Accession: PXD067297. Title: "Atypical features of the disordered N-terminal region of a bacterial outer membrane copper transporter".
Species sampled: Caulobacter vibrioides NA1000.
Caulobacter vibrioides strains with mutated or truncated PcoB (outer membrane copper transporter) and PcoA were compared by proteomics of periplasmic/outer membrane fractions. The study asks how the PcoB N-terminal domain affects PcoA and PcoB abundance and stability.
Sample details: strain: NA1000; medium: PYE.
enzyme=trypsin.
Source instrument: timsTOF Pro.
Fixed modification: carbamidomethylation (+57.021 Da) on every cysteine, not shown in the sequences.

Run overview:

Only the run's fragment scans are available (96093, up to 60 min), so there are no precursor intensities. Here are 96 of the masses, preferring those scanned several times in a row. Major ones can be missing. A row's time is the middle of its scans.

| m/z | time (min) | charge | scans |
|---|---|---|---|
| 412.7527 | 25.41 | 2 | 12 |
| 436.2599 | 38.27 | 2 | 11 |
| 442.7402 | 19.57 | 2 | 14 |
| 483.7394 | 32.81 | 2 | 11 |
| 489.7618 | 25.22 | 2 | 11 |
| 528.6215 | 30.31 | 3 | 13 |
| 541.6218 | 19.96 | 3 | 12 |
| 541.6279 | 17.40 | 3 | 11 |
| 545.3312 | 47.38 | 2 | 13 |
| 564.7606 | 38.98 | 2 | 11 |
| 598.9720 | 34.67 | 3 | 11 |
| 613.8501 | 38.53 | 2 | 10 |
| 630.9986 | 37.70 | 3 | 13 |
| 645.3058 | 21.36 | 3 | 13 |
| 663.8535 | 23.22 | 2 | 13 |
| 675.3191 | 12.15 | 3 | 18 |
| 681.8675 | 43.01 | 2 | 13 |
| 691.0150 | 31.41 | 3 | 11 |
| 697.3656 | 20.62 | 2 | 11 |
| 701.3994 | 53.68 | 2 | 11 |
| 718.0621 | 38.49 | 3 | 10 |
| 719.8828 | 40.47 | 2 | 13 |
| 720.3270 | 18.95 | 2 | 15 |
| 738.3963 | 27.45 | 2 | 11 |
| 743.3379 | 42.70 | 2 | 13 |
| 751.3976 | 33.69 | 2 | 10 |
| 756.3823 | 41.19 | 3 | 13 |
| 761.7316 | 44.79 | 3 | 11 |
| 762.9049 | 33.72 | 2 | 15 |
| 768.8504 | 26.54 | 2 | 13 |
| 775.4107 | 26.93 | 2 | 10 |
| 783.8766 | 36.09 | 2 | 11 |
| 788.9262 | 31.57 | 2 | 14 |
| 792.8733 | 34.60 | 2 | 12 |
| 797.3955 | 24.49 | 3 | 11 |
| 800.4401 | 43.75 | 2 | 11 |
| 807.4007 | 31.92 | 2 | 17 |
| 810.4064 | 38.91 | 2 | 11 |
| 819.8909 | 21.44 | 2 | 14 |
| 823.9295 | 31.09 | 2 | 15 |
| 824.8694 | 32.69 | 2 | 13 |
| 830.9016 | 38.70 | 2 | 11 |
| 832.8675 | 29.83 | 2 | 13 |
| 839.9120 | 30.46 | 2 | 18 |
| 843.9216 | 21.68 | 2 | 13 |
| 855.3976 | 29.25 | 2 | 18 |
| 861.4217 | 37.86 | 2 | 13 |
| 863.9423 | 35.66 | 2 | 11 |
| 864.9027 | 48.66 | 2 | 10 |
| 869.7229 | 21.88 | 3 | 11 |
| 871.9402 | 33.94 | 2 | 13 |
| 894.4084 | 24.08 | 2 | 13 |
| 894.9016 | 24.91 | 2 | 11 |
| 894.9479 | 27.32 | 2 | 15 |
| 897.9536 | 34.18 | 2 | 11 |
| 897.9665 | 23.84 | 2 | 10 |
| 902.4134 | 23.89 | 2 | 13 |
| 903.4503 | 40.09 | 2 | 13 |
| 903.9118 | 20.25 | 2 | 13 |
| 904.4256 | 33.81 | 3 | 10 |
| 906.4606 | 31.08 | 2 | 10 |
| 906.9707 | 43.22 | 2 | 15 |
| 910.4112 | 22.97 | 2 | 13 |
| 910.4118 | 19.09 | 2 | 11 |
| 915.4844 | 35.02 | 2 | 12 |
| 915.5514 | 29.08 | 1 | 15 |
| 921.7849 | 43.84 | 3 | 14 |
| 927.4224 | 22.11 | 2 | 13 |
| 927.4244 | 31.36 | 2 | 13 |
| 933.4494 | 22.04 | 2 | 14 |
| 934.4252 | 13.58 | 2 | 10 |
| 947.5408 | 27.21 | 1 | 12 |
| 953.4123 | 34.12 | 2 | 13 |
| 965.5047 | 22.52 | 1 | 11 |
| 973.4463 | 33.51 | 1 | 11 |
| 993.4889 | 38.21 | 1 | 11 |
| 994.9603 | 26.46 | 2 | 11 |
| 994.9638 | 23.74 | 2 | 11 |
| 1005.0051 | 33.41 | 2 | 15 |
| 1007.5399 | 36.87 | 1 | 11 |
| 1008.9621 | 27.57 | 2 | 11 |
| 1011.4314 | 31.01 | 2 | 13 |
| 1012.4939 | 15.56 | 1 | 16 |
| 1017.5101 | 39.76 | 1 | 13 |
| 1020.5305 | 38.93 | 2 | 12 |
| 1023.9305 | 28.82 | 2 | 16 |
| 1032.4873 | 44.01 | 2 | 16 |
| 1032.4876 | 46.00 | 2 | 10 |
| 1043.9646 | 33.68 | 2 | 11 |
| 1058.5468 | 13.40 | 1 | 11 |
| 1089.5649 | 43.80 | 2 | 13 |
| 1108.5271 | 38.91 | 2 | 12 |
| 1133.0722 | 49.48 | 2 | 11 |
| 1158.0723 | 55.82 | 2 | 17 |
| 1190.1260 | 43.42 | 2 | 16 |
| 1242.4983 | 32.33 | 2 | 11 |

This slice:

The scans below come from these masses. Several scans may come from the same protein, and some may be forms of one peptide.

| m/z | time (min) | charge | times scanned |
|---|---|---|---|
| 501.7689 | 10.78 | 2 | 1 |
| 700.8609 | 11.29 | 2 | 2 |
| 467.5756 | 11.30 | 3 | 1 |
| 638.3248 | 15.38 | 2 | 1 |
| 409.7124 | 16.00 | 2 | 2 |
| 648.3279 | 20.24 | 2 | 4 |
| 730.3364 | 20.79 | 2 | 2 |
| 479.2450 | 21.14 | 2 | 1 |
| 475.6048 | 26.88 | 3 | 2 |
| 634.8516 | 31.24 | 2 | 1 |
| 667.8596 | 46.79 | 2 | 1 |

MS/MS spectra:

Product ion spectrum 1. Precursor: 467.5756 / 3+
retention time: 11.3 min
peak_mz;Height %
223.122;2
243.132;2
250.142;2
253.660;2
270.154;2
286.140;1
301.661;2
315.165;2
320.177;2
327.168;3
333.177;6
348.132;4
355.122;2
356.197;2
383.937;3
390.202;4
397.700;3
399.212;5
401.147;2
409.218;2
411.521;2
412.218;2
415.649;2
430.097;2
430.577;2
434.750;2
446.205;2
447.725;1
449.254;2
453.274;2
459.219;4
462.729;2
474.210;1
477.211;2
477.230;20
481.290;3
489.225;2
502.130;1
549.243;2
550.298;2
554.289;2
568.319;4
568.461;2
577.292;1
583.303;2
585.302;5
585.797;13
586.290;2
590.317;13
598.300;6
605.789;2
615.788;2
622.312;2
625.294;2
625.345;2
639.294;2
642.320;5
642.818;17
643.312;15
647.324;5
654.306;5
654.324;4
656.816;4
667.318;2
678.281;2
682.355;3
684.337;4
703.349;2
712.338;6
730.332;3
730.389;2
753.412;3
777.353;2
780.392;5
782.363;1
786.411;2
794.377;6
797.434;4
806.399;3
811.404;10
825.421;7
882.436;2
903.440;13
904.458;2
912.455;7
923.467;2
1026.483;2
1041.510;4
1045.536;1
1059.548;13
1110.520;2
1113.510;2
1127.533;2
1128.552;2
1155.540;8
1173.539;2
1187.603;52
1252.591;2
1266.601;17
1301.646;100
Interpreted peaks: y3-H2O = 315.165, y3 = 333.177, y4 = 390.202, b7-NH3 2+ = 397.700, int NQR = 399.212, y5-H2O = 459.219, y5 = 477.230, b11-H2O 2+ = 554.289, y11-H2O 2+ = 585.302, y11-NH3 2+ = 585.797, y6 = 590.317, y12-H2O 2+ = 642.320, y12-NH3 2+ = 642.818, b6 = 682.355, b7-NH3 = 794.377, y8 = 806.399, b7 = 811.404, y9 = 903.440, y10 = 1059.548, y11 = 1187.603, y12 = 1301.646
Peptide candidates:
  VNQRPSELSGGEK | firm, 99%
Source protein: ABC transporter ATP-binding protein (CCNA_02173, A0A0H3C9Q6)

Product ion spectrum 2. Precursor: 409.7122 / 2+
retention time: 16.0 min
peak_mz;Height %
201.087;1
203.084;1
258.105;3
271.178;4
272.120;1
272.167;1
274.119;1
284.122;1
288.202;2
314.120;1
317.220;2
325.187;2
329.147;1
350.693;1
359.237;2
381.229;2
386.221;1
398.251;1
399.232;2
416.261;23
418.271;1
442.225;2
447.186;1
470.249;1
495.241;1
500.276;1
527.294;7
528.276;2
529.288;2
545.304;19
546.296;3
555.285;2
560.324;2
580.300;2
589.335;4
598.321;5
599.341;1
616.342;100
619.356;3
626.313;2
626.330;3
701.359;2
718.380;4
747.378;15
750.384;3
Interpreted peaks: int AE = 201.087, b2 = 203.084, y2-NH3 = 271.178, b3 = 274.119, y2 = 288.202, int AEGA = 329.147, y3 = 359.237, y4-H2O = 398.251, y4-NH3 = 399.232, y4 = 416.261, y5-H2O = 527.294, y5-NH3 = 528.276, y5 = 545.304, y6-H2O = 598.321, y6 = 616.342, y7 = 747.378
Peptide candidates:
  AMAEGALR | firm, 99%
Source protein: Competence/damage-inducible protein CinA (CCNA_01811, A0A0H3C959)

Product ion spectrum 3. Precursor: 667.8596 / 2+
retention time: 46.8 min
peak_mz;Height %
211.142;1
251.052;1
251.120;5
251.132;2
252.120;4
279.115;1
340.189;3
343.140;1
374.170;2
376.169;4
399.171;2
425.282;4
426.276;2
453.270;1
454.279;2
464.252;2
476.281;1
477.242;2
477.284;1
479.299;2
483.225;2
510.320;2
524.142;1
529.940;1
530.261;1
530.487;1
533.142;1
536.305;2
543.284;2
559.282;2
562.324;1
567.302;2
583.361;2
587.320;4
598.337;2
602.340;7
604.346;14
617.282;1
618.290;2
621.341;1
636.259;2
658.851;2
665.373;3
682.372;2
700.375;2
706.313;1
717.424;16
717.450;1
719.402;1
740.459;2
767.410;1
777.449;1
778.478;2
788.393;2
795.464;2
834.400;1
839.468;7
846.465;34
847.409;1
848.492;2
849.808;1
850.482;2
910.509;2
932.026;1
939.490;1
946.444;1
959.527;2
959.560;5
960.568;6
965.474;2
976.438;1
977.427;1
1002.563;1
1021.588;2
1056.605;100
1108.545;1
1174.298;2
Interpreted peaks: a2 = 251.120, b2 = 279.115, int PLE = 340.189, b3 = 376.169, int PLEI = 453.270, y4 = 476.281, y5-NH3 = 587.320, y10 2+ = 602.340, y5 = 604.346, b5 = 618.290, p-H2O 2+ = 658.851, int PLEIQT = 682.372, y6 = 717.424, y7 = 846.465, y8 = 959.560, y9 = 1056.605
Peptide candidates:
  MFPLEIQTLSR | firm, 99%
Source protein: Competence/damage-inducible protein CinA (CCNA_01811, A0A0H3C959)

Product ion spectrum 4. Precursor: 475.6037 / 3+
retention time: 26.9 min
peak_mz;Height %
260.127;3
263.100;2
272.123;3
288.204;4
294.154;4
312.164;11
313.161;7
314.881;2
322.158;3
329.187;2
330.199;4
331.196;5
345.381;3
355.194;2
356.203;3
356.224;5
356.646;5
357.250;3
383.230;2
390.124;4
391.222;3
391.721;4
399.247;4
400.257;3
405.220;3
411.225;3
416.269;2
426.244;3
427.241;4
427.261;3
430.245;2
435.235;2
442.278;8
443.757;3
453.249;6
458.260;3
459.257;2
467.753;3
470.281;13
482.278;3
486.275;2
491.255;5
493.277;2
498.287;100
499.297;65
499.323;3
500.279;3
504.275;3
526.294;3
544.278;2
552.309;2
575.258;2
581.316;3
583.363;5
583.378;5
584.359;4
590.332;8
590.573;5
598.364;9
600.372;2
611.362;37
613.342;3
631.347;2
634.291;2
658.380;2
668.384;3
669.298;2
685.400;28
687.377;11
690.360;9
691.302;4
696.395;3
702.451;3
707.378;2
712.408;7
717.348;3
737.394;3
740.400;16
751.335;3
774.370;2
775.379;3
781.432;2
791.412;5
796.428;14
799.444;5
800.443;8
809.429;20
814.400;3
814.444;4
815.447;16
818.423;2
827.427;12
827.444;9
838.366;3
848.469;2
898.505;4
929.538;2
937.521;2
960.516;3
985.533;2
Interpreted peaks: y3-NH3 = 312.164, y3 = 329.187, b3 = 356.203, a4 = 399.247, b8-H2O 2+ = 405.220, b4 = 427.241, y4 = 442.278, a5 = 470.281, y5-NH3 = 482.278, b5 = 498.287, y5 = 499.297, y11-H2O 2+ = 526.294, y12-H2O 2+ = 590.332, y6 = 598.364, b6 = 611.362, y7-NH3 = 668.384, y7 = 685.400, a7 = 712.408, b7 = 740.400, y8-H2O = 796.428, a8 = 799.444, b8-H2O = 809.429, y8 = 814.444, b8 = 827.444
Peptide candidates:
  RAQAALESVGLGPR | firm, 99%
Source protein: ABC transporter ATP-binding protein (CCNA_02173, A0A0H3C9Q6)

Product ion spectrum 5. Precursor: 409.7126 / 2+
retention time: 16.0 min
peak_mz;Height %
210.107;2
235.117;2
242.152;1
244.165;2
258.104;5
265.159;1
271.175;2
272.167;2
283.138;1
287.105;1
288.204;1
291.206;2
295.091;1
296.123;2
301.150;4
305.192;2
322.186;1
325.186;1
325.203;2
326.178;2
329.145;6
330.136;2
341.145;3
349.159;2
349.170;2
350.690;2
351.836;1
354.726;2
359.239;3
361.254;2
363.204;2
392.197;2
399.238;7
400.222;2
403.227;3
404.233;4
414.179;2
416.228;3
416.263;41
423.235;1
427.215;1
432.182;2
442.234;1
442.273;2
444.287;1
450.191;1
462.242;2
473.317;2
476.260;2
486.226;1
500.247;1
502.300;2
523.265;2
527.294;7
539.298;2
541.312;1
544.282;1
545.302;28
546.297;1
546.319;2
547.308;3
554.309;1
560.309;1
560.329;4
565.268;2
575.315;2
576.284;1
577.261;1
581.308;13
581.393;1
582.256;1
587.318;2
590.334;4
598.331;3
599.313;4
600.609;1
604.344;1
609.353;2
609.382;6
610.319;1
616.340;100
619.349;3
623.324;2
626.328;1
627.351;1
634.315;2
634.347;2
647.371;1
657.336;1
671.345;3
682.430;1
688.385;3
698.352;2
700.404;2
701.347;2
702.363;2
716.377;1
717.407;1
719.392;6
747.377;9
The same precursor as scan 2 and at about the same time. Recurring here: scan 2's y2, y3, y4, y5, y6 and y7.
Interpreted peaks: y2-NH3 = 271.175, y2 = 288.204, int AEGA = 329.145, y3 = 359.239, y4-NH3 = 399.238, y4 = 416.263, y5-H2O = 527.294, y5 = 545.302, y6-H2O = 598.331, y6-NH3 = 599.313, y6 = 616.340, y7 = 747.377
Peptide candidates:
  AMAEGALR | firm, 99%
Source protein: Competence/damage-inducible protein CinA (CCNA_01811, A0A0H3C959)

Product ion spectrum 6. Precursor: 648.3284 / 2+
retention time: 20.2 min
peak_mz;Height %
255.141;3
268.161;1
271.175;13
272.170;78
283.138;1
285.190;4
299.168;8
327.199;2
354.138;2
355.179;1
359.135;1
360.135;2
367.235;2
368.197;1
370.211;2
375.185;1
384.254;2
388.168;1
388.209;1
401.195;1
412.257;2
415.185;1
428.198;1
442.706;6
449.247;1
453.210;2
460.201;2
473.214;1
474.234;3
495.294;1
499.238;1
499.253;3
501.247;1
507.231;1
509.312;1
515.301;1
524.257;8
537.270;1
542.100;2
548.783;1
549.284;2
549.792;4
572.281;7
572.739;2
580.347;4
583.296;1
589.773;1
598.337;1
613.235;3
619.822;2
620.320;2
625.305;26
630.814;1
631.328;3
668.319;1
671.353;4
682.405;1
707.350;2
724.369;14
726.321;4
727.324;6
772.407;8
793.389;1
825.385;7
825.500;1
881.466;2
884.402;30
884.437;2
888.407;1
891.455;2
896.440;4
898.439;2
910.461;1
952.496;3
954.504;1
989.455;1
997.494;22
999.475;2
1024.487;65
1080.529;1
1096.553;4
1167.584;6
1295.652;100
Interpreted peaks: y2-NH3 = 255.141, a4 = 271.175, y2 = 272.170, b4 = 299.168, int THD = 354.138, b5 = 412.257, y7 2+ = 442.706, int VTHD = 453.210, int ICVT = 474.234, y8 2+ = 499.253, y4-NH3 = 507.231, y4 = 524.257, y9 2+ = 548.783, b6 = 572.281, y11 2+ = 619.822, y11 2+ 13C = 620.320, y5 = 625.305, b7 = 671.353, y6-NH3 = 707.350, y6 = 724.369, b8 = 772.407, y7 = 884.402, b9-H2O = 891.455, y8 = 997.494, b10 = 1024.487, y9 = 1096.553, y10 = 1167.584, p = 1295.652
Peptide candidates:
  GAAVICVTHDPR | firm, 99%
Source protein: ABC transporter ATP-binding protein (CCNA_02173, A0A0H3C9Q6)

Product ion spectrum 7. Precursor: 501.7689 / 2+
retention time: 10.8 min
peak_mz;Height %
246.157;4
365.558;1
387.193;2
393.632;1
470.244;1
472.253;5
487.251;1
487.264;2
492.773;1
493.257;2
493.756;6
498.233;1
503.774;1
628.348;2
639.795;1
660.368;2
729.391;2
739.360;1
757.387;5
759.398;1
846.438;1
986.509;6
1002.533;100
Interpreted peaks: y2 = 246.157, p-H2O 2+ = 492.773, p-NH3 2+ = 493.257, b5-NH3 = 498.233, b6 = 628.348, y6 = 660.368, a7 = 729.391, b7 = 757.387, y8 = 846.438, p = 1002.533
Peptide candidates:
  RGETALEAR | good, 90%
Source protein: ABC transporter ATP-binding protein (CCNA_02173, A0A0H3C9Q6)

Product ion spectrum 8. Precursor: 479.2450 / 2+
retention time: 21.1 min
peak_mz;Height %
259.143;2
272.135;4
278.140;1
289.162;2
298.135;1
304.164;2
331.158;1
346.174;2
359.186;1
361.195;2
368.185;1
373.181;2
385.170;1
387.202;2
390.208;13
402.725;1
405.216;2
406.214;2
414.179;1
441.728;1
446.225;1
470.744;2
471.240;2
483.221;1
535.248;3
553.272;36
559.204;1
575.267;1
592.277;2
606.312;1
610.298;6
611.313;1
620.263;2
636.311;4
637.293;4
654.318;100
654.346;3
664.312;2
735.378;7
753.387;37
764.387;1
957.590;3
Interpreted peaks: y2-NH3 = 272.135, y2 = 289.162, b3 = 304.164, y3-NH3 = 373.181, b4-H2O = 387.202, y3 = 390.208, b4 = 405.216, y7-H2O 2+ = 441.728, y4 = 553.272, y5-H2O = 636.311, y5-NH3 = 637.293, y5 = 654.318, y6-H2O = 735.378, y6 = 753.387
Peptide candidates:
  GFVTYTNR | firm, 99%
Source protein: Competence/damage-inducible protein CinA (CCNA_01811, A0A0H3C959)

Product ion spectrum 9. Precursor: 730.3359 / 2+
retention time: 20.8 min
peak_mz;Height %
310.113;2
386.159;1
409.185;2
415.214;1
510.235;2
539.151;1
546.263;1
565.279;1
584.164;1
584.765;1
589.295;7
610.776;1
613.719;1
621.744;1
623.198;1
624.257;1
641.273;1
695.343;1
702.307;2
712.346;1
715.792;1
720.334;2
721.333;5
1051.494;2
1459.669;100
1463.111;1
Interpreted peaks: b3 = 310.113, b4 = 409.185, b5 = 510.235, y7 = 589.295, b6 = 641.273, y8 = 720.334, p-H2O 2+ = 721.333, y11 = 1051.494, p = 1459.669
Peptide candidates:
  HGDVTMVMGPSGSGK | good, 90%
Source protein: ABC transporter ATP-binding protein (CCNA_02173, A0A0H3C9Q6)

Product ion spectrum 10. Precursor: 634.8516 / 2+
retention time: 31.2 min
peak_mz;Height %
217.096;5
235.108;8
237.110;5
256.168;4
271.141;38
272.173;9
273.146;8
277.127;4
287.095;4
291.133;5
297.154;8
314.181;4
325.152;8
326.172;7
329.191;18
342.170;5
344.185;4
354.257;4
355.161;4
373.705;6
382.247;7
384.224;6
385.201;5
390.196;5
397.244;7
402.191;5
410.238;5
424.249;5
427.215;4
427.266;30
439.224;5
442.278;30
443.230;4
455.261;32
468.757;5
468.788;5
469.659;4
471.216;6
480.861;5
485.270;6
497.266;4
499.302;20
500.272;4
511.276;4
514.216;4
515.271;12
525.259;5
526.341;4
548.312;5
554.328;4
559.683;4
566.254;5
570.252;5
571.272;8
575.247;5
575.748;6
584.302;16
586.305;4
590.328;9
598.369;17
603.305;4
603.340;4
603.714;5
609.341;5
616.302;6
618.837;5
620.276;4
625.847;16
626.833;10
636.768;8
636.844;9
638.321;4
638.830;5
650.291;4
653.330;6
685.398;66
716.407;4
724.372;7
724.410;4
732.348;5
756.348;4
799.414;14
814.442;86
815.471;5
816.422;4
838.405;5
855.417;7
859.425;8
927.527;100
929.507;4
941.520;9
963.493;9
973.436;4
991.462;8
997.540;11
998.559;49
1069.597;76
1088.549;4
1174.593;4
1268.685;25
Relative to scan 4, the neutral mass is about 156.10 Da lighter. The peaks in common include that scan's y3, y4, y5, y6, y7 and y8. Moved by the same mass: that scan's b4 to 271.141 (b3 here), b6 to 455.261 (b5 here), b7 to 584.302 (b6 here).
Interpreted peaks: int AAL = 256.168, b3 = 271.141, y2 = 272.173, b4-NH3 = 325.152, y3 = 329.191, int QAAL = 384.224, a5 = 427.266, y4 = 442.278, b5 = 455.261, y5 = 499.302, b6 = 584.302, y12-H2O 2+ = 590.328, y6 = 598.369, p-H2O 2+ = 625.847, b7-H2O = 653.330, y7 = 685.398, y8 = 814.442, y9 = 927.527, b11 = 997.540, y10 = 998.559, y11 = 1069.597
Peptide candidates:
  AQAALESVGLGPR | firm, 99%
Source protein: ABC transporter ATP-binding protein (CCNA_02173, A0A0H3C9Q6)

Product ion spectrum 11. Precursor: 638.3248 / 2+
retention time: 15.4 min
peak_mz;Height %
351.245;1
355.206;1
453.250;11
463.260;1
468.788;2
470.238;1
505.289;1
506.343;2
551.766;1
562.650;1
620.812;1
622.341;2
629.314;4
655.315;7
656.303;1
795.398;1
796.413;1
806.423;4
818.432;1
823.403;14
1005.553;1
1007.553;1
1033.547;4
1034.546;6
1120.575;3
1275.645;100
Interpreted peaks: b3 = 355.206, y4 = 453.250, b4 = 470.238, y11-NH3 2+ = 551.766, p-H2O 2+ = 629.314, b6 = 655.315, y8 = 806.423, b8 = 823.403, a10 = 1005.553, b10 = 1033.547, b11 = 1120.575, p = 1275.645
Peptide candidates:
  RTPDANPAPLSH | firm, 99%
Source protein: ABC transporter ATP-binding protein (CCNA_02173, A0A0H3C9Q6)

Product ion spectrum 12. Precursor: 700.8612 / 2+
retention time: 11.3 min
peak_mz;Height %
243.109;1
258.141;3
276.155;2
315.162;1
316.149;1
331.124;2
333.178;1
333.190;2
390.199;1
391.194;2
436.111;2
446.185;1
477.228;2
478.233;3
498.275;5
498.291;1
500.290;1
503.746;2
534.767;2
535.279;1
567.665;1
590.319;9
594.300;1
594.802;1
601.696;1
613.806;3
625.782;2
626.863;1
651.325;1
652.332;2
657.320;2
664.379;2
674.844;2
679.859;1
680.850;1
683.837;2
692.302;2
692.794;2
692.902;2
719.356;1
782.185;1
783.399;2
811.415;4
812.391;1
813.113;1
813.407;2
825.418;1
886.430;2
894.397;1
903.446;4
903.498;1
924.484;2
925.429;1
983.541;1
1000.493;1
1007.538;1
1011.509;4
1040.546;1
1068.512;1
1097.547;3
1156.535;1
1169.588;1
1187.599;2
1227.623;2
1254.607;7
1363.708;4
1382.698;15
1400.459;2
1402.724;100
Same neutral mass as scan 1, at another charge and at about the same time. The peaks in common include scan 1's b7, y3, y4, y5, y6, y9 and y11.
Interpreted peaks: y2-H2O = 258.141, y2 = 276.155, y3-H2O = 315.162, y3-NH3 = 316.149, int SGGE = 331.124, y3 = 333.178, y4 = 390.199, y5 = 477.228, b4 = 498.275, b10 2+ = 534.767, y6 = 590.319, y11 2+ = 594.300, y11 2+ 13C = 594.802, y12 2+ = 651.325, y7 = 719.356, b7 = 811.415, y9-NH3 = 886.430, y9 = 903.446, b8 = 924.484, b9 = 1011.509, y11-H2O = 1169.588, y11 = 1187.599, b12 = 1254.607
Peptide candidates:
  VNQRPSELSGGEK | firm, 99%
Source protein: ABC transporter ATP-binding protein (CCNA_02173, A0A0H3C9Q6)

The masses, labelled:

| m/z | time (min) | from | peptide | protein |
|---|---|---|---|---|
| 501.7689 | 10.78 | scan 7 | RGETALEAR | ABC transporter ATP-binding protein (A0A0H3C9Q6) |
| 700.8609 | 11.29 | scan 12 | VNQRPSELSGGEK | ABC transporter ATP-binding protein (A0A0H3C9Q6) |
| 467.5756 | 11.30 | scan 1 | VNQRPSELSGGEK | ABC transporter ATP-binding protein (A0A0H3C9Q6) |
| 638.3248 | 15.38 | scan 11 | RTPDANPAPLSH | ABC transporter ATP-binding protein (A0A0H3C9Q6) |
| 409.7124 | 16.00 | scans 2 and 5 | AMAEGALR | Competence/damage-inducible protein CinA (A0A0H3C959) |
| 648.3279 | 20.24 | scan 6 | GAAVICVTHDPR | ABC transporter ATP-binding protein (A0A0H3C9Q6) |
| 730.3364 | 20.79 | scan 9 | HGDVTMVMGPSGSGK | ABC transporter ATP-binding protein (A0A0H3C9Q6) |
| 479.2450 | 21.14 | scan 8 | GFVTYTNR | Competence/damage-inducible protein CinA (A0A0H3C959) |
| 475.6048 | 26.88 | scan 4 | RAQAALESVGLGPR | ABC transporter ATP-binding protein (A0A0H3C9Q6) |
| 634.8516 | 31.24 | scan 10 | AQAALESVGLGPR | ABC transporter ATP-binding protein (A0A0H3C9Q6) |
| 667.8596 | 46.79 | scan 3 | MFPLEIQTLSR | Competence/damage-inducible protein CinA (A0A0H3C959) |

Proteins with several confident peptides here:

- Scans 1, 4, 6, 7, 9, 10, 11 and 12: 7 peptides of ABC transporter ATP-binding protein (CCNA_02173, A0A0H3C9Q6). These scans cover residues 9-17, 42-56, 134-160, 205-216 and 238-249 of its 249 residues.
- Scans 2, 3, 5 and 8: 3 peptides of Competence/damage-inducible protein CinA (CCNA_01811, A0A0H3C959). These scans cover residues 1-11, 52-59 and 85-92 of its 163 residues.